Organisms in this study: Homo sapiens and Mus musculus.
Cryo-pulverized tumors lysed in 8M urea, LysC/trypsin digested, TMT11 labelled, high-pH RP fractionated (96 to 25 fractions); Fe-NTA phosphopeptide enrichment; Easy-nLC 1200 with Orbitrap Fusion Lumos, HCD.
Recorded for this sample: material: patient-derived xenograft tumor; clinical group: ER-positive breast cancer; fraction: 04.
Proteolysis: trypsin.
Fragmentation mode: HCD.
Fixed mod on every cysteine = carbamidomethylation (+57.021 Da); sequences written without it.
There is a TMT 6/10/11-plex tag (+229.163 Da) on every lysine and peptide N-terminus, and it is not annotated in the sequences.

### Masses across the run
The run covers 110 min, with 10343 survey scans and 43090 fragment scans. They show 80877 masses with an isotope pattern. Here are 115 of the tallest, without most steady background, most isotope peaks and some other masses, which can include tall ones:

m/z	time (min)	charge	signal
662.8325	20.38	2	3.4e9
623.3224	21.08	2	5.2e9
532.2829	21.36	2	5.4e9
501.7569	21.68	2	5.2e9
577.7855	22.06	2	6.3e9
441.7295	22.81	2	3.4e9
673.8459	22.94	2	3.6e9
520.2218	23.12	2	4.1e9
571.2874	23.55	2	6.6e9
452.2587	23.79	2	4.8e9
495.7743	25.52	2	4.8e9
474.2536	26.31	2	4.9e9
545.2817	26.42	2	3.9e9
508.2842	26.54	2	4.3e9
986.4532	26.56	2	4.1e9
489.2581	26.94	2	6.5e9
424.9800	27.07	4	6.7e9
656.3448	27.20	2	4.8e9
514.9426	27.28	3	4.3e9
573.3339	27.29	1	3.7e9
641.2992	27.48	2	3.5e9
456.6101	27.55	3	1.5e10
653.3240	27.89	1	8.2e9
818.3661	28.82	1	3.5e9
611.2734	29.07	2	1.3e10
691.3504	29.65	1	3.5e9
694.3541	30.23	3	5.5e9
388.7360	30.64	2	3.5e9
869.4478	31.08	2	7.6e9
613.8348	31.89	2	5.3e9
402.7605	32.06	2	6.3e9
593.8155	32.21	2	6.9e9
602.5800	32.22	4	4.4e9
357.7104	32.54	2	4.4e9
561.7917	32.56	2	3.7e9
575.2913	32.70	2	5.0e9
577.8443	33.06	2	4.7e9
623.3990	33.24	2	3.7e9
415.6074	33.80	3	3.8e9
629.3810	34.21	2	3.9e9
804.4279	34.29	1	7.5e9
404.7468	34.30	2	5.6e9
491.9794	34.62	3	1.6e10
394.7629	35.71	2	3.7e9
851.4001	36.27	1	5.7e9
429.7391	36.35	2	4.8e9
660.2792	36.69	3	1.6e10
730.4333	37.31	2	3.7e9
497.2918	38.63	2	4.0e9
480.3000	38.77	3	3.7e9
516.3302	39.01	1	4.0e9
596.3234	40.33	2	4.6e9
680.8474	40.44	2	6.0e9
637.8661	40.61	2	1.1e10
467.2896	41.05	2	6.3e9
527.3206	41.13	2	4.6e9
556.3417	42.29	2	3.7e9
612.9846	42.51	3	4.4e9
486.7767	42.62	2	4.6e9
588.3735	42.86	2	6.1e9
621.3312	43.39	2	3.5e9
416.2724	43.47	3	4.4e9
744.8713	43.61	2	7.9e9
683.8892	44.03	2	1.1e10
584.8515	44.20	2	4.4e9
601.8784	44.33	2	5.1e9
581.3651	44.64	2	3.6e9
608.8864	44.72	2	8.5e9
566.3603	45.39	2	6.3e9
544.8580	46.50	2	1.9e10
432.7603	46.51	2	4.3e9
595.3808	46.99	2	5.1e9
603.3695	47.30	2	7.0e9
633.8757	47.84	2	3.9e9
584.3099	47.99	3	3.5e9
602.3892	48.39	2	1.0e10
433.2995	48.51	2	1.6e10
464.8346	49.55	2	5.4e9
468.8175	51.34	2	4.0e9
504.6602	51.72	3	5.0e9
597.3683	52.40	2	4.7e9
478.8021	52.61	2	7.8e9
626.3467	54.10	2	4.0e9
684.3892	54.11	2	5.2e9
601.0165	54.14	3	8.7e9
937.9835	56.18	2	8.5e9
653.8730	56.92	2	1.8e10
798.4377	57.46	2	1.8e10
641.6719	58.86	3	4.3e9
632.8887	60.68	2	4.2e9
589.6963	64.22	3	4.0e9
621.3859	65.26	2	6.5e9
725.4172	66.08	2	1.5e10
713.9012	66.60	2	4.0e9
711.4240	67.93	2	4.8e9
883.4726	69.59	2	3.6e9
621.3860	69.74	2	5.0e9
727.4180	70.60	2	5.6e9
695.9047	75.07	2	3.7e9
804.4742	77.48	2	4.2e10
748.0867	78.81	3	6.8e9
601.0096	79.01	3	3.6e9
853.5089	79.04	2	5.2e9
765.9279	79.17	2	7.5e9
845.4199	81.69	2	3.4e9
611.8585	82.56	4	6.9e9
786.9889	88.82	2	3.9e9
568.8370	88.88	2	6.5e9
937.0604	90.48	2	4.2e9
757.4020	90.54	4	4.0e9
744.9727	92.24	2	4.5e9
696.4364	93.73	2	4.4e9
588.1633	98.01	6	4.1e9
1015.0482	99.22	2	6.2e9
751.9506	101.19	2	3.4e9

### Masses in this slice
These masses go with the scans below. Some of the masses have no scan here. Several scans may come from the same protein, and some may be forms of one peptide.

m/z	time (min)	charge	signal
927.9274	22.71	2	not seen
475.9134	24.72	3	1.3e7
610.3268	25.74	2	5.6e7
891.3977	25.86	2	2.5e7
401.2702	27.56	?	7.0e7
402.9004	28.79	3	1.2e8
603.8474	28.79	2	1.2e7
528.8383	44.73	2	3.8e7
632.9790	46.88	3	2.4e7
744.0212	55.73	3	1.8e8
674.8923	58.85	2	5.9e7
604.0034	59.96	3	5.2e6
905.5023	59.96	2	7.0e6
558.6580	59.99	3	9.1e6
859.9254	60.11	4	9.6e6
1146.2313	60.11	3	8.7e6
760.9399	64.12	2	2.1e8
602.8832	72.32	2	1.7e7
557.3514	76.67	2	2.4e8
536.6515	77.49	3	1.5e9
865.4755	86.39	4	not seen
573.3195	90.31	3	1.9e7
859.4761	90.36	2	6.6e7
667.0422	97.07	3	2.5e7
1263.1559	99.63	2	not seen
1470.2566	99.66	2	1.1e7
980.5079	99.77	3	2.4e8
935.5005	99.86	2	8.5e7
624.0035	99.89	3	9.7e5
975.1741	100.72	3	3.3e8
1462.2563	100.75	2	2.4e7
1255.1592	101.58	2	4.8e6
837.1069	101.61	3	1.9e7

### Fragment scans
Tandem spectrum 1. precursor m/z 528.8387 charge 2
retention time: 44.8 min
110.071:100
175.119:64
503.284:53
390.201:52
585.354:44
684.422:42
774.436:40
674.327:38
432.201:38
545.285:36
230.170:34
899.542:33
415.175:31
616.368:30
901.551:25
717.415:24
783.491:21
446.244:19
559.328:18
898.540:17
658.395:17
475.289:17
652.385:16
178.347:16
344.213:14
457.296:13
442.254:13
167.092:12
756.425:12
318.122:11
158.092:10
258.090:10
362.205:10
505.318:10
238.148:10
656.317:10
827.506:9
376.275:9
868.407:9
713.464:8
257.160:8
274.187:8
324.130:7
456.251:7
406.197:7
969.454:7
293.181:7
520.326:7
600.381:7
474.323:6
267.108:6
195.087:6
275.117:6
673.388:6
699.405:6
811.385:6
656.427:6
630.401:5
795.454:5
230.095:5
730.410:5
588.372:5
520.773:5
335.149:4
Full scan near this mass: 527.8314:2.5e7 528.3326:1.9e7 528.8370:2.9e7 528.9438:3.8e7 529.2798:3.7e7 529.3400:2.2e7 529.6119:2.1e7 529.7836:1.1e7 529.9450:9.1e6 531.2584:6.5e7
Marked peaks: y1-NH3 = 158.09 | y1 = 175.12 | tag ion = 230.17 | y2-NH3 = 257.16 | y2 = 274.19 | b1 = 344.21 | b2 = 457.30 | precursor-NH3++ = 520.33 | b3 = 585.35 | y5 = 600.38 | a4 = 656.43 | b4 = 684.42 | y6 = 713.46 | b5 = 783.49
Suggested sequence: NIQVVVR (0.99)
Protein: Kinesin-like protein KIF11 (KIF11, P52732, Homo sapiens)
Probably mixed in: CILTGHELPCR (3+), giving y2 = 335.15 | y3 = 432.20 | b2 = 503.28 | y4 = 545.29 | b3 = 616.37 | y5 = 674.33 | b4 = 717.42 | b5 = 774.44 | y6 = 811.39 | y7 = 868.41 | y8 = 969.45

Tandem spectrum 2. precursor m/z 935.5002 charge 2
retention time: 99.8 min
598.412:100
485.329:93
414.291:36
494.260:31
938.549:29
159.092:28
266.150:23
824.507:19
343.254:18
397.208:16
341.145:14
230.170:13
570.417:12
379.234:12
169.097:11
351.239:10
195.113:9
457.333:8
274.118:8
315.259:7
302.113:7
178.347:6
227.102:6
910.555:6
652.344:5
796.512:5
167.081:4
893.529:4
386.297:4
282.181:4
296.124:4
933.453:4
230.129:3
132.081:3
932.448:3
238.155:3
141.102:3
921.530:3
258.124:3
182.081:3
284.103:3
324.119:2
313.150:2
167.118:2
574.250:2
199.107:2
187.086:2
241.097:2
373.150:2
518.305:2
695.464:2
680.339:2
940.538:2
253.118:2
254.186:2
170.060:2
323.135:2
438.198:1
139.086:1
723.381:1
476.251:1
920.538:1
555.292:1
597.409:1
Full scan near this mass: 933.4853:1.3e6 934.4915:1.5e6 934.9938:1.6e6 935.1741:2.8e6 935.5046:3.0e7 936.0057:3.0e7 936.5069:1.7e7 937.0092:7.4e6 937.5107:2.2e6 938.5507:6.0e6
Marked peaks: int(PA-CO) = 141.10 | immonium W = 159.09 | int(PP-CO) = 167.12 | int(PA) = 169.10 | y1 = 182.08 | int(PP) = 195.11 | int(PE-CO) = 199.11 | int(PE) = 227.10 | int(WA-CO) = 230.13 | tag ion = 230.17 | y2 = 253.12 | int(WA) = 258.12 | int(PPA) = 266.15 | int(DW-CO) = 274.12 | int(ALP) = 282.18 | int(DW) = 302.11 | a1 = 315.26 | int(PEN-H2O) = 323.14 | int(PEN) = 341.15 | b1 = 343.25 | int(DWA) = 373.15 | int(PPAI) = 379.23 | a2 = 386.30 | int(PAID) = 397.21 | b2 = 414.29 | int(PENP) = 438.20 | a3 = 457.33 | b3 = 485.33 | int(PPAID) = 494.26 | a4 = 570.42 | b4 = 598.41 | int(PPAIDW) = 680.34 | b5 = 695.46 | a6 = 796.51 | b6 = 824.51 | a7 = 910.56 | b7-H2O = 920.54 | b7-NH3 = 921.53 | y8 = 932.45 | y8 13C = 933.45 | b7 = 938.55
Suggested sequence: LAALPENPPAIDWAY (0.99)
Protein: ATP synthase peripheral stalk subunit d, mitochondrial (ATP5PD, O75947, Homo sapiens)

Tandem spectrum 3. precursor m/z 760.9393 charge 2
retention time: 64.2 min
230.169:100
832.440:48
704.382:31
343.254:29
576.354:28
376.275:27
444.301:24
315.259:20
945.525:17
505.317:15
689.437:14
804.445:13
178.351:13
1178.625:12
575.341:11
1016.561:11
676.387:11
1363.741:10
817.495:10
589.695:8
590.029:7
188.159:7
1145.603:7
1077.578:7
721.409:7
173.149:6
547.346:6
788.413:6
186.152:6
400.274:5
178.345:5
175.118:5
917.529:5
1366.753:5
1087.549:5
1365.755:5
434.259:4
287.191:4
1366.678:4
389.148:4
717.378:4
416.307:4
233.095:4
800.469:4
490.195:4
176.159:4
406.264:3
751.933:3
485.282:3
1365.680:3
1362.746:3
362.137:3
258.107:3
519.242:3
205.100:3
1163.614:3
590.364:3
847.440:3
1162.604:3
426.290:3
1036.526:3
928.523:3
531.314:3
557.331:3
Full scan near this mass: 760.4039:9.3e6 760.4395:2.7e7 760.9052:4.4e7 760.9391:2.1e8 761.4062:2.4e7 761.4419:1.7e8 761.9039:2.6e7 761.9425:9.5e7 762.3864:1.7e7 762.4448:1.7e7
Marked peaks: int(TM-CO) = 205.10 | tag ion = 230.17 | int(TM) = 233.10 | int(EQ) = 258.11 | a1 = 315.26 | b1 = 343.25 | int(TME) = 362.14 | y1 = 376.28 | int(MEQ) = 389.15 | a2 = 416.31 | b2-H2O = 426.29 | b2 = 444.30 | int(TMEQ) = 490.20 | y2 = 505.32 | a3 = 547.35 | b3-H2O = 557.33 | b3 = 575.34 | y3 = 576.35 | a4 = 676.39 | y4 = 689.44 | b4 = 704.38 | precursor-H2O++ = 751.93 | y5-NH3 = 800.47 | a5 = 804.45 | y5 = 817.50 | b5 = 832.44 | a6 = 917.53 | y6-H2O = 928.52 | b6 = 945.53 | b7 = 1016.56 | y7 = 1077.58 | b8 = 1145.60 | y8 = 1178.63
Suggested sequence: LTMEQIAEK (0.99)
Protein: DNA-directed RNA polymerase II subunit RPB1 (Polr2a, P08775, Mus musculus)

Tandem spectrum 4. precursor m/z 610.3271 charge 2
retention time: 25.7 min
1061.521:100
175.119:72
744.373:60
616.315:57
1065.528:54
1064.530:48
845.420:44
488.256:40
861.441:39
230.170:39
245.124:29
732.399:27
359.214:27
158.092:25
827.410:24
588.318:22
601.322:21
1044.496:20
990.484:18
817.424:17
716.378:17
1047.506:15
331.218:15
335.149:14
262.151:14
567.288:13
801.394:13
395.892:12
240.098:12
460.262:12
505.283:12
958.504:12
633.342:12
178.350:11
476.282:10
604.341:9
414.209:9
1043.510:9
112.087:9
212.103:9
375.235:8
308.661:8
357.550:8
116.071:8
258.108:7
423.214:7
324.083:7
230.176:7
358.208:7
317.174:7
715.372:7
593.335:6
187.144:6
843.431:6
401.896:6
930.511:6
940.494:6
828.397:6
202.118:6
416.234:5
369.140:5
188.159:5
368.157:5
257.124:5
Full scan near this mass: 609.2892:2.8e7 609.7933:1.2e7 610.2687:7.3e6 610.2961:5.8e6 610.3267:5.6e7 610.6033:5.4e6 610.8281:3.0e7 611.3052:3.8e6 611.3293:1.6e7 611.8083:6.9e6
Marked peaks: immonium R-NH3 = 112.09 | y1-NH3 = 158.09 | y1 = 175.12 | tag ion = 230.17 | int(EQ-H2O) = 240.10 | y2-NH3 = 245.12 | int(QQ) = 257.12 | int(EQ) = 258.11 | y2 = 262.15 | a1 = 331.22 | y3-NH3 = 358.21 | b1 = 359.21 | y3 = 375.24 | a2 = 460.26 | y4 = 476.28 | b2 = 488.26 | a3 = 588.32 | precursor-H2O++ = 601.32 | y5 = 604.34 | b3 = 616.32 | y6-NH3 = 715.37 | a4 = 716.38 | y6 = 732.40 | b4 = 744.37 | a5 = 817.42 | b5-H2O = 827.41 | b5-NH3 = 828.40 | y7-H2O = 843.43 | b5 = 845.42 | y7 = 861.44 | a6 = 930.51 | b6-H2O = 940.49 | b6 = 958.50
Suggested sequence: EEQQTLSR (0.99)
Protein: E3 ubiquitin-protein ligase TRIM38 (TRIM38, O00635, Homo sapiens)

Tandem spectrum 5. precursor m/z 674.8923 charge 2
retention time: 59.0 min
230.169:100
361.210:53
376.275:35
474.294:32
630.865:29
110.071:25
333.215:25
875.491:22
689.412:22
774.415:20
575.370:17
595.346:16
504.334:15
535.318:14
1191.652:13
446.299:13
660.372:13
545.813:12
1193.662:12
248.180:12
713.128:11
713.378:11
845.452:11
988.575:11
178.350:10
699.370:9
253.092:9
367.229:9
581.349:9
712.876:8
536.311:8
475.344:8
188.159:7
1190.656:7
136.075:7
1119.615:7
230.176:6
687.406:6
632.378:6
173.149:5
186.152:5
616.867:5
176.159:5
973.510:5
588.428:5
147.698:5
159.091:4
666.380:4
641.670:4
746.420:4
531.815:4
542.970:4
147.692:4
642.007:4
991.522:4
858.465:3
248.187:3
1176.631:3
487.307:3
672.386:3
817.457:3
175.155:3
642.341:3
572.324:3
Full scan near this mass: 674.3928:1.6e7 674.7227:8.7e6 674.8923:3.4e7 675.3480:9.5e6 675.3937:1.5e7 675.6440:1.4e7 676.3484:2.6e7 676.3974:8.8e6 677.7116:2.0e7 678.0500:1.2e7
Marked peaks: immonium W = 159.09 | tag ion = 230.17 | a1 = 333.22 | b1 = 361.21 | y1 = 376.28 | a2 = 446.30 | b2 = 474.29 | y2-NH3 = 487.31 | y2 = 504.33 | y3 = 575.37 | a3 = 632.38 | b3 = 660.37 | precursor-NH3++ = 666.38 | y4-NH3 = 672.39 | y4 = 689.41 | a4 = 746.42 | b4 = 774.42 | a5 = 817.46 | b5 = 845.45 | y5-NH3 = 858.47 | y5 = 875.49 | b6 = 973.51 | y6 = 988.58
Suggested sequence: MIWNAQK (0.99)
Protein: DNA-directed RNA polymerase II subunit RPB1 (Polr2a, P08775, Mus musculus)

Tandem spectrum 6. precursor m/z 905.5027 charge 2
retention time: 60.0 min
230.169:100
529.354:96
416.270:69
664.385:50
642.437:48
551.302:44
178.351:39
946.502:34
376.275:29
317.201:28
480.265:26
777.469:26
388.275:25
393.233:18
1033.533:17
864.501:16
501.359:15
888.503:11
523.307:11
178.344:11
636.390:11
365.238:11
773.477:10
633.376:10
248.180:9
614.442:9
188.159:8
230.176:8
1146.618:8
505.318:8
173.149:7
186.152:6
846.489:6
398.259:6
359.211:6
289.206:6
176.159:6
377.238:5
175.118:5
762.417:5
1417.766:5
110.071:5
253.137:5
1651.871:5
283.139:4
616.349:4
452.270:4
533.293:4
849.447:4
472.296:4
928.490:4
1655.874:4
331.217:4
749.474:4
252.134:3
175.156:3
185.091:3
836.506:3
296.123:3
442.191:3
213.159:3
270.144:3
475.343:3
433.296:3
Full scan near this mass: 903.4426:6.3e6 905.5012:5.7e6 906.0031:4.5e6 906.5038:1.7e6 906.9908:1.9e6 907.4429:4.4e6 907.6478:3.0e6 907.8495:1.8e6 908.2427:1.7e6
Marked peaks: tag ion = 230.17 | a1 = 365.24 | y1 = 376.28 | b1 = 393.23 | int(PSEQ) = 442.19 | a2 = 452.27 | b2 = 480.27 | y2 = 505.32 | a3 = 523.31 | b3-H2O = 533.29 | b3 = 551.30 | y3-NH3 = 616.35 | y3 = 633.38 | a4 = 636.39 | b4 = 664.39 | a5 = 749.47 | y4 = 762.42 | b5 = 777.47 | a6 = 836.51 | b6-H2O = 846.49 | y5 = 849.45 | b6 = 864.50 | y6-H2O = 928.49 | y6 = 946.50 | y7 = 1033.53 | y8 = 1146.62 | y11 = 1417.77
Suggested sequence: YSALLSPSEQEK (0.99)
Protein: Arf-GAP with coiled-coil, ANK repeat and PH domain-containing protein 2 (Acap2, Q6ZQK5, Mus musculus)

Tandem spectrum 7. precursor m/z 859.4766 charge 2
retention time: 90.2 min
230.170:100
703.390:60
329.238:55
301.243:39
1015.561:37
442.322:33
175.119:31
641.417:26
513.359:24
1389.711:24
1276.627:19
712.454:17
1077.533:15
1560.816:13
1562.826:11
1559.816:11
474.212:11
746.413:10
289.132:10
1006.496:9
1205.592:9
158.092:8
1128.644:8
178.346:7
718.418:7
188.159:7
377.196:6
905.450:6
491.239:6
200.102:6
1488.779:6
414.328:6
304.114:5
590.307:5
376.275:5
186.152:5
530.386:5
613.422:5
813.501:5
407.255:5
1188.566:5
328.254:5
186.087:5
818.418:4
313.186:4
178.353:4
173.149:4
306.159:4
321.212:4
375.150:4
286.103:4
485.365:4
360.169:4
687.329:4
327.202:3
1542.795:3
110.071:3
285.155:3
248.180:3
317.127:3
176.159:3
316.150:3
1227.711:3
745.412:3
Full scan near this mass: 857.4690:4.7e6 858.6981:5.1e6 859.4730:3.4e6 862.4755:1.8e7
Marked peaks: y1-NH3 = 158.09 | y1 = 175.12 | int(NA) = 186.09 | int(AQ) = 200.10 | tag ion = 230.17 | int(VNA) = 285.16 | int(TSD-H2O) = 286.10 | y2-NH3 = 289.13 | a1 = 301.24 | int(TSD) = 304.11 | y2 = 306.16 | int(LAQ) = 313.19 | int(SDL) = 316.15 | int(NAM) = 317.13 | int(LVN) = 327.20 | b1 = 329.24 | y3-NH3 = 360.17 | int(ATSD) = 375.15 | y3 = 377.20 | a2 = 414.33 | b2 = 442.32 | y4-NH3 = 474.21 | a3 = 485.37 | y4 = 491.24 | b3 = 513.36 | y5 = 590.31 | a4 = 613.42 | b4 = 641.42 | y6 = 703.39 | b5 = 712.45 | b6 = 813.50 | y7 = 818.42 | y8 = 905.45 | y9 = 1006.50 | b8 = 1015.56 | y10 = 1077.53 | b9 = 1128.64 | y11-NH3 = 1188.57 | y11 = 1205.59 | b10 = 1227.71 | y12 = 1276.63 | y13 = 1389.71
Suggested sequence: VLAQATSDLVNAMR (0.99)
Protein: Talin-2 (TLN2, Q9Y4G6, Homo sapiens)

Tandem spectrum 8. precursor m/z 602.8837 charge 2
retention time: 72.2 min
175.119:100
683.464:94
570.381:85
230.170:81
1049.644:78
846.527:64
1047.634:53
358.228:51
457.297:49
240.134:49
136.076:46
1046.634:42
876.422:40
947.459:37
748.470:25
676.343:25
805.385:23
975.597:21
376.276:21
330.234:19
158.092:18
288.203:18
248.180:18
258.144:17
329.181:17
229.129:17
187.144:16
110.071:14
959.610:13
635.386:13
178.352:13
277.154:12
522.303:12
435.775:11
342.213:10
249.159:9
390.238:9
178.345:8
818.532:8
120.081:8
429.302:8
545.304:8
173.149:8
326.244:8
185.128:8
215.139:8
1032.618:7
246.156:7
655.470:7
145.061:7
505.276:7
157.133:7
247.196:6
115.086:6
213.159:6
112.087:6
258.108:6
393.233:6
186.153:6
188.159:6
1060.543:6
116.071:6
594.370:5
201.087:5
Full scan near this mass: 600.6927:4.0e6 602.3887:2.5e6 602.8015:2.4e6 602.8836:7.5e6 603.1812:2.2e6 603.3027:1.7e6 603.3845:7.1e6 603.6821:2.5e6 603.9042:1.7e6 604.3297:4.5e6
Marked peaks: immonium R-NH3 = 112.09 | immonium Y = 136.08 | int(LA-CO) = 157.13 | y1-NH3 = 158.09 | y1 = 175.12 | int(LA) = 185.13 | int(VL) = 213.16 | y2-NH3 = 229.13 | tag ion = 230.17 | y2 = 246.16 | int(IY-CO) = 249.16 | int(IY) = 277.15 | int(VLI) = 326.24 | a1 = 330.23 | y3-NH3 = 342.21 | b1 = 358.23 | int(LIY) = 390.24 | a2 = 429.30 | b2 = 457.30 | y4-NH3 = 505.28 | y4 = 522.30 | b3 = 570.38 | precursor-NH3++ = 594.37 | y5 = 635.39 | a4 = 655.47 | b4 = 683.46 | y6 = 748.47 | a5 = 818.53 | b5 = 846.53 | b6 = 959.61
Suggested sequence: QVLIYLAR (0.99)
Protein: Carboxypeptidase D (CPD, O75976, Homo sapiens)

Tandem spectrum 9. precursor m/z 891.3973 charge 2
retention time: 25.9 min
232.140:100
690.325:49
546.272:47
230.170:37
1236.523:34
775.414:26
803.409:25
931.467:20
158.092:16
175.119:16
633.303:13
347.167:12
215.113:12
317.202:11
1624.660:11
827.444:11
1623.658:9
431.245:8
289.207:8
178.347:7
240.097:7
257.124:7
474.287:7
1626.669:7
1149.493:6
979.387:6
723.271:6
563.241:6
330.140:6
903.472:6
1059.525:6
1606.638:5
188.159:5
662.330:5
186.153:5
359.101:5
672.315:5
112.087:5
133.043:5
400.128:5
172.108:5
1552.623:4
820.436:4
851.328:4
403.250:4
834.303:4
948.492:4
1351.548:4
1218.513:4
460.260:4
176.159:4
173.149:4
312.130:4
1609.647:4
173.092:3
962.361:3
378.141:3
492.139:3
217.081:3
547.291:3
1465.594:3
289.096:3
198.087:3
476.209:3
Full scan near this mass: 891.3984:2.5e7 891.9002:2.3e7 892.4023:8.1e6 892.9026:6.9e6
Marked peaks: immonium R-NH3 = 112.09 | immonium C(cam) = 133.04 | y1-NH3 = 158.09 | y1 = 175.12 | y2-NH3 = 215.11 | int(SE) = 217.08 | tag ion = 230.17 | y2 = 232.14 | int(QQ) = 257.12 | int(QC) = 289.10 | a1 = 289.21 | b1 = 317.20 | y3-NH3 = 330.14 | y3 = 347.17 | a2 = 403.25 | b2 = 431.25 | y4 = 476.21 | int(CSED) = 492.14 | b3 = 546.27 | y5 = 563.24 | b4 = 633.30 | a5 = 662.33 | b5-H2O = 672.32 | b5 = 690.33 | y6 = 723.27 | a6 = 775.41 | b6 = 803.41 | y7-NH3 = 834.30 | y7 = 851.33 | a7 = 903.47 | b7 = 931.47 | y8-NH3 = 962.36 | y8 = 979.39 | b8 = 1059.53 | y10 = 1149.49 | y11-H2O = 1218.51 | y11 = 1236.52 | y12 = 1351.55 | y13 = 1465.59
Suggested sequence: SNDSGIQQCSEDGR (0.99)
Protein: Arf-GAP with coiled-coil, ANK repeat and PH domain-containing protein 2 (Acap2, Q6ZQK5, Mus musculus)

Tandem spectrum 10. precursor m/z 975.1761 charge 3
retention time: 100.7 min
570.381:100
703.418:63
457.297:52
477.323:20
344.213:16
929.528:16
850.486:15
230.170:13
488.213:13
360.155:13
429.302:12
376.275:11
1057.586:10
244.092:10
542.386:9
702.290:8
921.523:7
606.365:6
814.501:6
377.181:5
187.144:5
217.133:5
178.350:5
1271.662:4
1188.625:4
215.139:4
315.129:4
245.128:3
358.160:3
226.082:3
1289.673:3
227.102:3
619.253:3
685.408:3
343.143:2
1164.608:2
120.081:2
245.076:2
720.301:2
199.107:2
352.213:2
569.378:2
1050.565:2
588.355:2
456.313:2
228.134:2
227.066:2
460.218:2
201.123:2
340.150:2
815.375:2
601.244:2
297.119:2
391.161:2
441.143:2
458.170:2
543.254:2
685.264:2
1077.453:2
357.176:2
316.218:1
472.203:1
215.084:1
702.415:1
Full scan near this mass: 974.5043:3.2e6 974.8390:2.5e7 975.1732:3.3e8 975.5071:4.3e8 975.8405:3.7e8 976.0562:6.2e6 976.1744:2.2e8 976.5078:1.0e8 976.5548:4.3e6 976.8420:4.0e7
Marked peaks: immonium F = 120.08 | int(TI-CO) = 187.14 | int(PE-CO) = 199.11 | int(TI) = 215.14 | int(PF-CO) = 217.13 | int(ED-H2O) = 227.07 | int(PE) = 227.10 | int(LN) = 228.13 | tag ion = 230.17 | int(DQ) = 244.09 | int(ED) = 245.08 | int(PF) = 245.13 | int(NEA-H2O) = 297.12 | int(NEA) = 315.13 | a1 = 316.22 | int(IED-H2O) = 340.15 | b1 = 344.21 | y4++ = 352.21 | int(LNE) = 357.18 | int(IED) = 358.16 | int(PFD) = 360.16 | y1 = 376.28 | int(FDQ) = 391.16 | a2 = 429.30 | b2 = 457.30 | int(EDLN) = 472.20 | y2 = 477.32 | int(PFDQ) = 488.21 | a3 = 542.39 | b3 = 570.38 | y3-H2O = 588.36 | y3 = 606.37 | int(PFDQM) = 619.25 | y4-H2O = 685.41 | y4 = 703.42 | int(PFDQMT) = 720.30 | b5 = 814.50 | y5 = 850.49 | y6 = 921.52 | b6 = 929.53 | y7 = 1050.57 | b7 = 1057.59 | y8 = 1164.61 | b8 = 1188.63 | b9-H2O = 1271.66 | b9 = 1289.67
Suggested sequence: NLIPFDQMTIEDLNEAFPETK (0.99)
Protein: ATP synthase peripheral stalk subunit d, mitochondrial (ATP5PD, O75947, Homo sapiens)

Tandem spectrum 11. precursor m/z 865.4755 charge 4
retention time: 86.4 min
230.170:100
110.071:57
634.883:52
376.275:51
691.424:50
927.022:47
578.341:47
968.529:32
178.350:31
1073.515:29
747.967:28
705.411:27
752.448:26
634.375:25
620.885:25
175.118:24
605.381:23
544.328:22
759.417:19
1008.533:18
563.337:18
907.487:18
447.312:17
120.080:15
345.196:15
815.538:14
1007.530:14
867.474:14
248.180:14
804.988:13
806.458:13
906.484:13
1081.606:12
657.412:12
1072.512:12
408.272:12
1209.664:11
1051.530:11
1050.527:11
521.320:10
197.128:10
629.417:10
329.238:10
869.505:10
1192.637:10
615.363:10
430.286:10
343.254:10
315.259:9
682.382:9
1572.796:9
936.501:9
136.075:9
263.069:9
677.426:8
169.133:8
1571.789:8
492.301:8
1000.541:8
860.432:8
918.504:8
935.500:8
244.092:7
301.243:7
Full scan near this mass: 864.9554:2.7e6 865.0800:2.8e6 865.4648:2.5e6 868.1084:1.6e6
Marked peaks: immonium H = 110.07 | immonium F = 120.08 | tag ion = 230.17 | int(EN) = 244.09 | int(DM(+15.99)) = 263.07 | b1 = 345.20 | y1 = 376.28 | b3++ = 408.27 | a2 = 430.29 | y2 = 447.31 | b5++ = 521.32 | b6++ = 578.34 | y4 = 605.38 | b7++ = 634.88 | b8++ = 691.42 | b9++ = 747.97 | y5 = 752.45 | b10++ = 804.99 | b3 = 815.54 | y6 = 867.47 | b11++ = 869.51 | b12-NH3++ = 918.50 | b12++ = 927.02 | y7 = 968.53 | b13++ = 1000.54 | y8 = 1081.61 | y9-NH3 = 1192.64 | y9 = 1209.66
Suggested sequence: DLKPENILLNEDM(+15.99)HIQITDFGTAK (0.99)
Protein: 3-phosphoinositide-dependent protein kinase 1 (PDPK1, O15530, Homo sapiens)
Probably mixed in: VYAAATEDM(+15.99)DCLTFGSPVLMR (3+), giving y1 = 175.12 | b2 = 492.30 | b3 = 563.34 | y5 = 615.36 | b4 = 634.38 | b5 = 705.41 | y7 = 759.42 | b6 = 806.46 | y8 = 906.48 | b7 = 935.50 | y9 = 1007.53 | b8 = 1050.53

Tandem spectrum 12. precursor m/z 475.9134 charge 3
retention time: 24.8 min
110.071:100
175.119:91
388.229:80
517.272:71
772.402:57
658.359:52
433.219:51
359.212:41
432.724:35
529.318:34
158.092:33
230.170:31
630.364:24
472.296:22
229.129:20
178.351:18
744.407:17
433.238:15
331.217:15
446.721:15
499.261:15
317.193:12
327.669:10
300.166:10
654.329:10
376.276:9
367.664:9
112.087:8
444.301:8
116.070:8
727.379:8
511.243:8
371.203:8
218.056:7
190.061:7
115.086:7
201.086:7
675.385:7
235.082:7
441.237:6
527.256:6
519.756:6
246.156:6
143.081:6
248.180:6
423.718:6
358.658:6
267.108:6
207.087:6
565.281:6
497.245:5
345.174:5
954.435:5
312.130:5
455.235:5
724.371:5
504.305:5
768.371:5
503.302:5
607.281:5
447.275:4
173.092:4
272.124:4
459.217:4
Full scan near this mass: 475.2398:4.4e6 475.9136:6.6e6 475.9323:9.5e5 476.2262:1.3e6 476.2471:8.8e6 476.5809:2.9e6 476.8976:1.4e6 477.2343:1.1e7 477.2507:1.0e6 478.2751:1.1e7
Marked peaks: immonium H = 110.07 | immonium R-NH3 = 112.09 | int(AA-CO) = 115.09 | int(AA) = 143.08 | y1-NH3 = 158.09 | int(EA-CO) = 173.09 | y1 = 175.12 | int(EA) = 201.09 | y2-NH3 = 229.13 | tag ion = 230.17 | y2 = 246.16 | int(HE) = 267.11 | int(EAA) = 272.12 | y3-NH3 = 300.17 | y3 = 317.19 | y6++ = 327.67 | a1 = 331.22 | b1 = 359.21 | y4-NH3 = 371.20 | y4 = 388.23 | a2 = 444.30 | b6-NH3++ = 446.72 | b6++ = 455.24 | b2 = 472.30 | y5-H2O = 499.26 | b7-NH3++ = 511.24 | y5 = 517.27 | b7++ = 519.76 | b3 = 529.32 | a4 = 630.36 | y6 = 654.33 | b4 = 658.36 | a5 = 744.41 | y7 = 768.37 | b5 = 772.40 | y9 = 954.44
Suggested sequence: EIGENHEAAAR (0.99)
Protein: Spatacsin (SPG11, Q96JI7, Homo sapiens)

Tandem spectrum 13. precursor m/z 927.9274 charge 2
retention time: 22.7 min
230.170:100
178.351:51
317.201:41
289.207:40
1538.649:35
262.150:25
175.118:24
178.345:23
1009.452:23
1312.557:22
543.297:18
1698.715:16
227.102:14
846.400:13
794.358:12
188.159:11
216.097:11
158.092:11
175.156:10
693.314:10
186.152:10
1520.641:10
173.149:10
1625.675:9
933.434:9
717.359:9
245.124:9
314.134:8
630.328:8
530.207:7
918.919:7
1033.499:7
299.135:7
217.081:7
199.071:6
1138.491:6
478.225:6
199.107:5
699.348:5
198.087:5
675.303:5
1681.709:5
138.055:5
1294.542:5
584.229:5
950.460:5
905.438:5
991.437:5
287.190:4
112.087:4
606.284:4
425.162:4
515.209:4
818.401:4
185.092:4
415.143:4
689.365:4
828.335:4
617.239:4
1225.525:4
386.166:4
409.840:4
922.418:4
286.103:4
Marked peaks: immonium R-NH3 = 112.09 | y1-NH3 = 158.09 | y1 = 175.12 | int(SQ-H2O) = 198.09 | int(ES-H2O) = 199.07 | int(PE-CO) = 199.11 | int(SQ) = 216.10 | int(ES) = 217.08 | int(PE) = 227.10 | tag ion = 230.17 | y2-NH3 = 245.12 | y2 = 262.15 | a1 = 289.21 | int(PES) = 314.13 | b1 = 317.20 | y4 = 478.23 | int(PESSE) = 530.21 | b3 = 543.30 | y5 = 606.28 | int(PESSES) = 617.24 | b4 = 630.33 | y6-H2O = 675.30 | a5 = 689.37 | y6 = 693.31 | b5-H2O = 699.35 | b5 = 717.36 | y7 = 794.36 | a6 = 818.40 | b6 = 846.40 | a7 = 905.44 | precursor-H2O++ = 918.92 | y8 = 922.42 | b7 = 933.43 | y9-H2O = 991.44 | y9 = 1009.45 | y10 = 1138.49 | y11 = 1225.53 | y12-H2O = 1294.54 | y12 = 1312.56 | y14-H2O = 1520.64 | y14 = 1538.65
Suggested sequence: SPESSESQTSQSESR (0.99)
Protein: Actin remodeling regulator NHS (NHS, Q6T4R5, Homo sapiens)

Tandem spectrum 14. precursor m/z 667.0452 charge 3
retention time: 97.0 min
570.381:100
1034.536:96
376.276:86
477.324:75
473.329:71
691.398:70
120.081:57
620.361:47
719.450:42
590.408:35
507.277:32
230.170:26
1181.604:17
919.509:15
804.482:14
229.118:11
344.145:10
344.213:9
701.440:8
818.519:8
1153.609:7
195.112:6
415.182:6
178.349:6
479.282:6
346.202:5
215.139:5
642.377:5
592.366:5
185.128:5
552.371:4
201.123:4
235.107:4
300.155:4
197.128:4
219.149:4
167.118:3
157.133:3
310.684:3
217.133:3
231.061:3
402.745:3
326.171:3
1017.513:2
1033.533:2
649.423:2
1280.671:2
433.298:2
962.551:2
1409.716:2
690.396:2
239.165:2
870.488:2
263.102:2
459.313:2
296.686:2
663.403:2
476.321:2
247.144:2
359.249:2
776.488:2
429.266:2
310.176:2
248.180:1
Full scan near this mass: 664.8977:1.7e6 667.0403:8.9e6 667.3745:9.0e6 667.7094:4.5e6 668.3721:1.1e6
Marked peaks: immonium F = 120.08 | int(IA-CO) = 157.13 | int(IA) = 185.13 | int(IT-H2O) = 197.13 | int(LD-CO) = 201.12 | int(IT) = 215.14 | int(FV-CO) = 219.15 | int(LD) = 229.12 | tag ion = 230.17 | int(DD) = 231.06 | int(DF-CO) = 235.11 | y2++ = 239.17 | int(FV) = 247.14 | int(DF) = 263.10 | int(ALD) = 300.16 | int(LDD) = 344.15 | b1 = 344.21 | y1-NH3 = 359.25 | y1 = 376.28 | int(ALDD) = 415.18 | y2-H2O = 459.31 | y2 = 477.32 | a2 = 479.28 | b2 = 507.28 | y3 = 590.41 | a3 = 592.37 | b3 = 620.36 | a4 = 663.40 | b4 = 691.40 | y4-H2O = 701.44 | y4 = 719.45 | a5 = 776.49 | b5 = 804.48 | y5 = 818.52 | b6 = 919.51 | b7-NH3 = 1017.51 | b7 = 1034.54 | a8 = 1153.61 | b8 = 1181.60 | b9 = 1280.67 | b10 = 1409.72
Suggested sequence: NYIALDDFVEITK (0.45); or NYIALDDFVELTK (0.45)
These differ only by I and L, which have the same mass.
Protein: Wolframin (WFS1, O76024, Homo sapiens)

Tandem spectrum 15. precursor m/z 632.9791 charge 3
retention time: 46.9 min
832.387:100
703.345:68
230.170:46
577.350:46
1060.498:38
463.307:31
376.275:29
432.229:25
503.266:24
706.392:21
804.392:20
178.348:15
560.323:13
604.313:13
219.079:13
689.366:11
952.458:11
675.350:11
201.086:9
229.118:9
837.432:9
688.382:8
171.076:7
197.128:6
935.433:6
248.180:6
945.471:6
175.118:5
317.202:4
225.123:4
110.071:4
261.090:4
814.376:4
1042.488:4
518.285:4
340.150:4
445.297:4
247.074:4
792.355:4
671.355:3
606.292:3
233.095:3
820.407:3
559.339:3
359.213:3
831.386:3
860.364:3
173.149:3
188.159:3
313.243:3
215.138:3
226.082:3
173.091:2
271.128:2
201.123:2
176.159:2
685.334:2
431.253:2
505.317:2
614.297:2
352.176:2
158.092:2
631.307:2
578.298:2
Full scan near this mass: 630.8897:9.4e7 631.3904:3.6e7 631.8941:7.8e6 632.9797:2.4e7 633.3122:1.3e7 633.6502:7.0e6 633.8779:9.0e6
Marked peaks: int(AE-CO) = 173.09 | int(AE) = 201.09 | int(ID-CO) = 201.12 | int(DM-CO) = 219.08 | int(ID) = 229.12 | tag ion = 230.17 | int(ME-CO) = 233.10 | int(DM) = 247.07 | int(ME) = 261.09 | b1 = 317.20 | y1 = 376.28 | b2 = 432.23 | y2-H2O = 445.30 | y2 = 463.31 | b3 = 503.27 | y3-H2O = 559.34 | y3-NH3 = 560.32 | y3 = 577.35 | b4-H2O = 614.30 | a5 = 675.35 | b5-H2O = 685.33 | y4-H2O = 688.38 | y4-NH3 = 689.37 | b5 = 703.35 | y4 = 706.39 | a6 = 804.39 | b6-H2O = 814.38 | y5-NH3 = 820.41 | b6 = 832.39 | y5 = 837.43 | y6-NH3 = 935.43 | b7 = 945.47 | y6 = 952.46 | b8-H2O = 1042.49 | b8 = 1060.50
Suggested sequence: SDAEAEIDMENSK (0.99)
Protein: Talin-2 (TLN2, Q9Y4G6, Homo sapiens)

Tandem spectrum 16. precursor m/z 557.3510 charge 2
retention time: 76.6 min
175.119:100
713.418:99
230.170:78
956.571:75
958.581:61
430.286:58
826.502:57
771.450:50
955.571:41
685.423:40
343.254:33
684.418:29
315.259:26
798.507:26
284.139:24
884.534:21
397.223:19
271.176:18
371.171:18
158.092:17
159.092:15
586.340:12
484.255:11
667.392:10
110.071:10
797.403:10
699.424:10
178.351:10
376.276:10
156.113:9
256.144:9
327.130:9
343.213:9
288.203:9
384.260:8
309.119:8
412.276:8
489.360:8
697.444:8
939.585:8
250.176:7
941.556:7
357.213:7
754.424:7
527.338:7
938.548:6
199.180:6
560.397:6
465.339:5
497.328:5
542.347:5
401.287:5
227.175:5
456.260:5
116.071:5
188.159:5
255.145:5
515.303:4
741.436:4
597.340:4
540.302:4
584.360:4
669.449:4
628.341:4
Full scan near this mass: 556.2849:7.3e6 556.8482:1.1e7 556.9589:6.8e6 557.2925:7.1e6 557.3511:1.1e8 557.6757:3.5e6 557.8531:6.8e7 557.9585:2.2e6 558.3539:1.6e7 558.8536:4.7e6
Marked peaks: y1-NH3 = 158.09 | immonium W = 159.09 | y1 = 175.12 | int(LL-CO) = 199.18 | int(LL) = 227.18 | tag ion = 230.17 | int(PW-CO) = 256.14 | y2-NH3 = 271.18 | int(PW) = 284.14 | y2 = 288.20 | a1 = 315.26 | b1 = 343.25 | int(SPW) = 371.17 | y3-NH3 = 384.26 | int(PWL) = 397.22 | y3 = 401.29 | b2-H2O = 412.28 | b2 = 430.29 | int(SPWL) = 484.26 | b3 = 527.34 | y5-NH3 = 667.39 | y5 = 684.42 | a4 = 685.42 | b4 = 713.42 | y6-NH3 = 754.42 | y6 = 771.45 | a5 = 798.51 | b5 = 826.50 | b6 = 939.59
Suggested sequence: ISPWLLR (0.99)
Protein: DNA-directed RNA polymerase II subunit RPB1 (Polr2a, P08775, Mus musculus)

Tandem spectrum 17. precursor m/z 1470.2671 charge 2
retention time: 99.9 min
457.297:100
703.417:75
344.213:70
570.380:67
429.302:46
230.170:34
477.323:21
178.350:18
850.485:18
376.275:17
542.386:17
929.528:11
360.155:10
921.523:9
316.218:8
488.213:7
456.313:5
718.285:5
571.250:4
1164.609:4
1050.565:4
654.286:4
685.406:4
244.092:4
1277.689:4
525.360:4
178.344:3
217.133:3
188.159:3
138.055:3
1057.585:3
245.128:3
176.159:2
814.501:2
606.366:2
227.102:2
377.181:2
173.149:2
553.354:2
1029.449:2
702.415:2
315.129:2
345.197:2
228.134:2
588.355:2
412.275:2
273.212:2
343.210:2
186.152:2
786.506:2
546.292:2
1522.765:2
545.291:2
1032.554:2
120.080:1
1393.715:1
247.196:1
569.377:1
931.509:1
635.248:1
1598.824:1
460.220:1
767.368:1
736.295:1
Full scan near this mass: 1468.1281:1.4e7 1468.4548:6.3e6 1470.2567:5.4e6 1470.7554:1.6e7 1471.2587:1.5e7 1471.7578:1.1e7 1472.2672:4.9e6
Relative to scan 10, the neutral mass is about 16.01 Da heavier. Shared peaks include that scan's y1, y2, y3, y4, y5, y6, y7 and y8.
Marked peaks: immonium F = 120.08 | int(PF-CO) = 217.13 | int(PE) = 227.10 | int(LN) = 228.13 | tag ion = 230.17 | int(DQ) = 244.09 | int(PF) = 245.13 | int(NEA) = 315.13 | a1 = 316.22 | b1 = 344.21 | int(PFD) = 360.16 | y1 = 376.28 | a2 = 429.30 | b2 = 457.30 | y2 = 477.32 | int(PFDQ) = 488.21 | a3 = 542.39 | b3-NH3 = 553.35 | b3 = 570.38 | y3-H2O = 588.36 | y3 = 606.37 | int(PFDQM(+15.99)) = 635.25 | y4-H2O = 685.41 | y4 = 703.42 | int(PFDQM(+15.99)T) = 736.30 | a5 = 786.51 | b5 = 814.50 | y5 = 850.49 | y6 = 921.52 | b6 = 929.53 | y7-H2O = 1032.55 | y7 = 1050.57 | b7 = 1057.59 | y8 = 1164.61 | y9 = 1277.69 | b12-CH4SO = 1598.82
Suggested sequence: NLIPFDQM(+15.99)TIEDLNEAFPETK (0.90)
Protein: ATP synthase peripheral stalk subunit d, mitochondrial (ATP5PD, O75947, Homo sapiens)

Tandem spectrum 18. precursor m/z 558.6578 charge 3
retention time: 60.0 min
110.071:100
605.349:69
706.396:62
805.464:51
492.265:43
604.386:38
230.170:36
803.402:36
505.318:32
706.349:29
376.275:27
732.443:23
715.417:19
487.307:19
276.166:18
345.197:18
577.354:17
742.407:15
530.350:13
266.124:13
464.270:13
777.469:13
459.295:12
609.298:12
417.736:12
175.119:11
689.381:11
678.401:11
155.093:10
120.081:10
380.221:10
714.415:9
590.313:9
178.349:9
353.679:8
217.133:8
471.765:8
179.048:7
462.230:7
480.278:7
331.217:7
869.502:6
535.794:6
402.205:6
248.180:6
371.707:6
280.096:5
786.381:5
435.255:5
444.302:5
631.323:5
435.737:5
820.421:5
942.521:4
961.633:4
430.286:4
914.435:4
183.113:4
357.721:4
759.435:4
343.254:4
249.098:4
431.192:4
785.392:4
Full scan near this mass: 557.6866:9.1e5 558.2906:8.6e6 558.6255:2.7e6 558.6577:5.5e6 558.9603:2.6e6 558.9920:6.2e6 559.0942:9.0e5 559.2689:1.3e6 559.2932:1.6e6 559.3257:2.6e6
Marked peaks: immonium H = 110.07 | immonium F = 120.08 | tag ion = 230.17 | int(HQ) = 266.12 | b1 = 331.22 | y4-H2O++ = 357.72 | y1 = 376.28 | y5++ = 435.26 | b2 = 444.30 | b6++ = 471.77 | y2-H2O = 487.31 | y2 = 505.32 | b7++ = 535.79 | y3 = 604.39 | a4 = 678.40 | b4 = 706.40 | y4-NH3 = 715.42 | y4 = 732.44 | a5 = 777.47 | b5 = 805.46 | y5 = 869.50 | b6 = 942.52
Suggested sequence: TIDFVHQVEK (0.99)
Protein: Spatacsin (SPG11, Q96JI7, Homo sapiens)
Probably mixed in: DFLHQPPFGETR (3+), giving y1 = 175.12 | y2 = 276.17 | y4 = 462.23 | b2 = 492.27 | b3 = 605.35 | y5 = 609.30 | y6 = 706.35 | b4 = 742.41 | y7 = 803.40

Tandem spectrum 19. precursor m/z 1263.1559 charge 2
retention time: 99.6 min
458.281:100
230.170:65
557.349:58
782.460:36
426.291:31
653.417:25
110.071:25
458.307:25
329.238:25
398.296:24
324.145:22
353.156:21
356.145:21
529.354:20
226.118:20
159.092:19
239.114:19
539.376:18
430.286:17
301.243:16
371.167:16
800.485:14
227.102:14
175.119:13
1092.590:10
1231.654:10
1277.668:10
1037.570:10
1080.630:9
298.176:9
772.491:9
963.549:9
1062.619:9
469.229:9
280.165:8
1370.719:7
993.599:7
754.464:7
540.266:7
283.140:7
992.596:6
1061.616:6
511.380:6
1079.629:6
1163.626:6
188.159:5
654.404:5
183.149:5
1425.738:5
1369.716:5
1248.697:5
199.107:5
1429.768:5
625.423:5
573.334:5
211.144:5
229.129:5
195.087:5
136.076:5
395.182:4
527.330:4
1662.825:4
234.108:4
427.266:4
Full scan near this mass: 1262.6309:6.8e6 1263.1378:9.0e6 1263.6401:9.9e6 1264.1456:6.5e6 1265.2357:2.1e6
Marked peaks: immonium Y = 136.08 | y1 = 175.12 | y2-NH3 = 229.13 | tag ion = 230.17 | int(PAN) = 283.14 | a2 = 398.30 | b2 = 426.29 | y4 = 458.31 | a3 = 511.38 | b3 = 539.38 | y5 = 573.33 | a4 = 625.42 | b4 = 653.42 | a5 = 772.49 | b5 = 800.49 | b6 = 963.55 | y10-CH4SO = 1037.57 | b7 = 1092.59 | b8 = 1163.63 | b9 = 1277.67 | y13-CH4SO = 1369.72 | y13-CH4SO 13C = 1370.72
Suggested sequence: PVLNFYEANFPANVM(+15.99)DVIAR (0.80); or PVLNFYEANFP(+15.99)ANVMDVIAR (0.15)
Positional isomers that this scan does not fully resolve.
Protein: Probable ATP-dependent RNA helicase DDX5 (DDX5, P17844, Homo sapiens)

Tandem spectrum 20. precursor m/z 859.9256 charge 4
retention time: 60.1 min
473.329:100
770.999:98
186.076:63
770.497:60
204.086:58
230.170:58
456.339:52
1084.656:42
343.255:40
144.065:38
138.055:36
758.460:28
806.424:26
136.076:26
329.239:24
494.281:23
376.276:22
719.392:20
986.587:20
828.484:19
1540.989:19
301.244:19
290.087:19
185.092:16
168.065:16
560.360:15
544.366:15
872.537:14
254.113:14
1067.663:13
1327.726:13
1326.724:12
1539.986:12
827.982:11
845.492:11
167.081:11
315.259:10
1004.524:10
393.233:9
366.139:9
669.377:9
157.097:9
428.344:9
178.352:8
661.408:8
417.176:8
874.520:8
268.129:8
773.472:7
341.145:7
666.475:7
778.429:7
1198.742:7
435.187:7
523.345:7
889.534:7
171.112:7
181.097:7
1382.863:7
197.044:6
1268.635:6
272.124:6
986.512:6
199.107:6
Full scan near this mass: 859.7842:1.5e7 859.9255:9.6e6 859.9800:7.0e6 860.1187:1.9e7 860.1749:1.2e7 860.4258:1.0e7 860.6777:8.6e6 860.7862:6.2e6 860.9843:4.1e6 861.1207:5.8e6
Marked peaks: immonium Y = 136.08 | tag ion = 230.17 | int(PSS-H2O) = 254.11 | int(PSS) = 272.12 | y1 = 376.28 | b1 = 393.23 | int(SPSY) = 435.19 | y2 = 473.33 | b2 = 494.28 | y3 = 560.36 | y4 = 661.41 | b4 = 719.39 | y5 = 758.46 | a5 = 778.43 | b5 = 806.42 | y6 = 845.49 | b7-H2O = 986.51 | b7 = 1004.52 | b9 = 1268.64
Suggested sequence: YTPQSPTYTPSSPSYSPSSPSYSPTSPK (0.90)
Protein: DNA-directed RNA polymerase II subunit RPB1 (Polr2a, P08775, Mus musculus)

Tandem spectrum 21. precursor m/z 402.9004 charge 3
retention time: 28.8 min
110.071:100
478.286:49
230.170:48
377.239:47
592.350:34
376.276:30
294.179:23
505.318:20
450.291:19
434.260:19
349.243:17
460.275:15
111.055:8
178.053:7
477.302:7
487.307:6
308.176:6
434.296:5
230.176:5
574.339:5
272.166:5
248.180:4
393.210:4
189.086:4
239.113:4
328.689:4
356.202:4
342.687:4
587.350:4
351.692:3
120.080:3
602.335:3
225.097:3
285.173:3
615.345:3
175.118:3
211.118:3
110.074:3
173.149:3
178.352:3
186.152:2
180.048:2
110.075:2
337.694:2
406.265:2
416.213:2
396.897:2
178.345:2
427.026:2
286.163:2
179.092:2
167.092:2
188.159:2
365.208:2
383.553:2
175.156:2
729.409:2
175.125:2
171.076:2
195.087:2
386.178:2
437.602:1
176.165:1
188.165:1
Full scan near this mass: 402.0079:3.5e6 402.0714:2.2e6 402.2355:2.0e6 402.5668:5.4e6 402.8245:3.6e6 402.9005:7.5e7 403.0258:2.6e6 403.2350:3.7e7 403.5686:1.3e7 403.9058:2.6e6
Marked peaks: immonium F = 120.08 | tag ion = 230.17 | a1 = 349.24 | y1 = 376.28 | b1 = 377.24 | precursor-H2O+++ = 396.90 | a2 = 406.27 | b2 = 434.26 | y2-H2O = 487.31 | y2 = 505.32
Suggested sequence: FGNPGEK (0.85)
Protein: Probable ATP-dependent RNA helicase DDX5 (DDX5, P17844, Homo sapiens)

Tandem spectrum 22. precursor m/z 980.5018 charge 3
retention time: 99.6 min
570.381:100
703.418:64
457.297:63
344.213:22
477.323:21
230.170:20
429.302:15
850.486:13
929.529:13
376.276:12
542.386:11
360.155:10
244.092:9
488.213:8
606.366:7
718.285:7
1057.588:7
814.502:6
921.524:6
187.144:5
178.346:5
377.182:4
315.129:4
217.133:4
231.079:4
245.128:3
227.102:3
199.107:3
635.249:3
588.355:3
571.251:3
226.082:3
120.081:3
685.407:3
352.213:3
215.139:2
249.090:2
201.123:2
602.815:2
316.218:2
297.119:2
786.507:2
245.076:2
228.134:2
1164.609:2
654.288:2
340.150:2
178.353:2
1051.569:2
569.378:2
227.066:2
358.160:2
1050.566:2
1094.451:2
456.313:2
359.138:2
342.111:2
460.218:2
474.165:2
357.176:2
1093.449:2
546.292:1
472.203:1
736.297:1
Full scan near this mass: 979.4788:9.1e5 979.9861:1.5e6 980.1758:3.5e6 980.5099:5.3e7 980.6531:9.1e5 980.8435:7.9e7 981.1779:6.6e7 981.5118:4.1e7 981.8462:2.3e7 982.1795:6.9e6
Same neutral mass as scan 17, at another charge and at about the same time. Shared peaks include scan 17's y1, y2, y3, y4, y5, y6, y7 and y8.
Marked peaks: immonium F = 120.08 | int(TI-CO) = 187.14 | int(PE-CO) = 199.11 | int(TI) = 215.14 | int(PF-CO) = 217.13 | int(ED-H2O) = 227.07 | int(PE) = 227.10 | int(LN) = 228.13 | tag ion = 230.17 | int(M(+15.99)T-H2O) = 231.08 | int(DQ) = 244.09 | int(ED) = 245.08 | int(PF) = 245.13 | int(M(+15.99)T) = 249.09 | int(NEA-H2O) = 297.12 | int(NEA) = 315.13 | a1 = 316.22 | int(IED-H2O) = 340.15 | b1 = 344.21 | y4++ = 352.21 | int(LNE) = 357.18 | int(IED) = 358.16 | int(PFD) = 360.16 | y1 = 376.28 | a2 = 429.30 | b2 = 457.30 | int(EDLN) = 472.20 | y2 = 477.32 | int(PFDQ) = 488.21 | a3 = 542.39 | b3 = 570.38 | y3-H2O = 588.36 | y3 = 606.37 | int(PFDQM(+15.99)) = 635.25 | y4-H2O = 685.41 | y4 = 703.42 | int(PFDQM(+15.99)T) = 736.30 | a5 = 786.51 | b5 = 814.50 | y5 = 850.49 | y6 = 921.52 | b6 = 929.53 | y7 = 1050.57 | y7 13C = 1051.57 | b7 = 1057.59 | y8 = 1164.61
Suggested sequence: NLIPFDQM(+15.99)TIEDLNEAFPETK (0.99)
Protein: ATP synthase peripheral stalk subunit d, mitochondrial (ATP5PD, O75947, Homo sapiens)

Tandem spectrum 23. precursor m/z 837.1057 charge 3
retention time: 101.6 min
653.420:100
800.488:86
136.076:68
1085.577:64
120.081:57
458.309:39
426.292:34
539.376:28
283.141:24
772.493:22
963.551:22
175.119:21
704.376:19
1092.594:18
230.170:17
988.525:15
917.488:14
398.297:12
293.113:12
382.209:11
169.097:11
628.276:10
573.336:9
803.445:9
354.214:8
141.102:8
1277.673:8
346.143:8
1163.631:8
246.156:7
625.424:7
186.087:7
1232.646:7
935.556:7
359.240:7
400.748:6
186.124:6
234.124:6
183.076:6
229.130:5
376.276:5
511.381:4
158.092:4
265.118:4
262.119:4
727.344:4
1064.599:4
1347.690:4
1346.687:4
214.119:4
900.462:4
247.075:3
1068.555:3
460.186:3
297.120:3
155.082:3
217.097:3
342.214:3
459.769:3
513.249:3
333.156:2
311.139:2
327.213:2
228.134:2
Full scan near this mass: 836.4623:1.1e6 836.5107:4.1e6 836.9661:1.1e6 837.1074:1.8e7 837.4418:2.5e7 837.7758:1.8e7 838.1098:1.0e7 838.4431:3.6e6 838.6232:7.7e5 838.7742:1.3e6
Marked peaks: immonium F = 120.08 | immonium Y = 136.08 | int(PA-CO) = 141.10 | y1-NH3 = 158.09 | int(PA) = 169.10 | y1 = 175.12 | int(AN) = 186.09 | int(NV-CO) = 186.12 | int(NV) = 214.12 | int(LN) = 228.13 | y2-NH3 = 229.13 | tag ion = 230.17 | int(NF-CO) = 234.12 | y2 = 246.16 | int(MD) = 247.08 | int(NF) = 262.12 | int(YE-CO) = 265.12 | int(PAN) = 283.14 | int(YE) = 293.11 | int(FY) = 311.14 | int(ANF) = 333.16 | y3-NH3 = 342.21 | int(VMD) = 346.14 | y3 = 359.24 | int(PANV) = 382.21 | a2 = 398.30 | b2 = 426.29 | y4 = 458.31 | int(NVMD) = 460.19 | a3 = 511.38 | int(PANVM) = 513.25 | b3 = 539.38 | y5 = 573.34 | a4 = 625.42 | int(PANVMD) = 628.28 | b4 = 653.42 | y6 = 704.38 | a5 = 772.49 | b5 = 800.49 | y7 = 803.45 | y8-NH3 = 900.46 | y8 = 917.49 | a6 = 935.56 | b6 = 963.55 | y9 = 988.53 | a7 = 1064.60 | y10-NH3 = 1068.56 | y10 = 1085.58 | b7 = 1092.59 | b8 = 1163.63 | y11 = 1232.65 | b9 = 1277.67 | y12 = 1346.69 | y12 13C = 1347.69
Suggested sequence: PVLNFYEANFPANVMDVIAR (0.99)
Protein: Probable ATP-dependent RNA helicase DDX5 (DDX5, P17844, Homo sapiens)

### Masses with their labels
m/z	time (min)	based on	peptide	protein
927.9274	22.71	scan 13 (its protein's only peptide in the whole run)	SPESSESQTSQSESR	NHS (rests on one peptide)
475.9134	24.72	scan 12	EIGENHEAAAR	SPG11
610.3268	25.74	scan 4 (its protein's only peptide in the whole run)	EEQQTLSR	TRIM38 (rests on one peptide)
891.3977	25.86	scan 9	SNDSGIQQCSEDGR	Acap2
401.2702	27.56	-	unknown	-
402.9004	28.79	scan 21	FGNPGEK	DDX5
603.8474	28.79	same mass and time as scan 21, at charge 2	FGNPGEK	DDX5
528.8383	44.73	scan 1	NIQVVVR	KIF11
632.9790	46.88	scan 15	SDAEAEIDMENSK	TLN2
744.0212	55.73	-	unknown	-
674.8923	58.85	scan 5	MIWNAQK	Polr2a
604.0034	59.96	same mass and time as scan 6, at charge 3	YSALLSPSEQEK	Acap2
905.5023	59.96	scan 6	YSALLSPSEQEK	Acap2
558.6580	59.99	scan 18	TIDFVHQVEK	SPG11
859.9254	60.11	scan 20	YTPQSPTYTPSSPSYSPSSPSYSPTSPK	Polr2a
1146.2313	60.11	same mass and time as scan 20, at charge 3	YTPQSPTYTPSSPSYSPSSPSYSPTSPK	Polr2a
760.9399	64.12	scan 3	LTMEQIAEK	Polr2a
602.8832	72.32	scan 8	QVLIYLAR	CPD
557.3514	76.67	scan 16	ISPWLLR	Polr2a
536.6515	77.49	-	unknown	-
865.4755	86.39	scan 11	DLKPENILLNEDM(+15.99)HIQITDFGTAK	PDPK1
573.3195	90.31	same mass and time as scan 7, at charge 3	VLAQATSDLVNAMR	TLN2
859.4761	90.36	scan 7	VLAQATSDLVNAMR	TLN2
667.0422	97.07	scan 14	NYIALDDFVEITK (I or L uncertain)	WFS1
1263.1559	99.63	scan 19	PVLNFYEANFPANVM(+15.99)DVIAR (site uncertain)	DDX5
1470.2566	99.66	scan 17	NLIPFDQM(+15.99)TIEDLNEAFPETK	ATP5PD
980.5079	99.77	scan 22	NLIPFDQM(+15.99)TIEDLNEAFPETK	ATP5PD
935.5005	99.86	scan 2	LAALPENPPAIDWAY	ATP5PD
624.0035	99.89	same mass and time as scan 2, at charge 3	LAALPENPPAIDWAY	ATP5PD
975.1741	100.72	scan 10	NLIPFDQMTIEDLNEAFPETK	ATP5PD
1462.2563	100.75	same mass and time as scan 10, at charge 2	NLIPFDQMTIEDLNEAFPETK	ATP5PD
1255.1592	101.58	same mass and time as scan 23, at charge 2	PVLNFYEANFPANVMDVIAR	DDX5
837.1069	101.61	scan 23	PVLNFYEANFPANVMDVIAR	DDX5

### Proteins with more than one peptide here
- Scans 2, 10, 17 and 22: 2 peptides of ATP synthase peripheral stalk subunit d, mitochondrial (ATP5PD, O75947, Homo sapiens). These scans cover residues 42-56 and 124-144 of its 161 residues.
- Scans 3, 5, 16 and 20: 4 peptides of DNA-directed RNA polymerase II subunit RPB1 (Polr2a, P08775, Mus musculus). These scans cover residues 986-992, 1207-1213, 1226-1234 and 1811-1838 of its 1970 residues.
- Scans 6 and 9: 2 peptides of Arf-GAP with coiled-coil, ANK repeat and PH domain-containing protein 2 (Acap2, Q6ZQK5, Mus musculus). These scans cover residues 516-527 and 552-565 of its 770 residues.
- Scans 7 and 15: 2 peptides of Talin-2 (TLN2, Q9Y4G6, Homo sapiens). These scans cover residues 831-857 of its 2542 residues.
- Scans 12 and 18: 2 peptides of Spatacsin (SPG11, Q96JI7, Homo sapiens). These scans cover residues 789-798 and 2230-2240 of its 2443 residues.
- Scans 19, 21 and 23: 2 peptides of Probable ATP-dependent RNA helicase DDX5 (DDX5, P17844, Homo sapiens). These scans cover residues 34-40 and 92-111 of its 614 residues.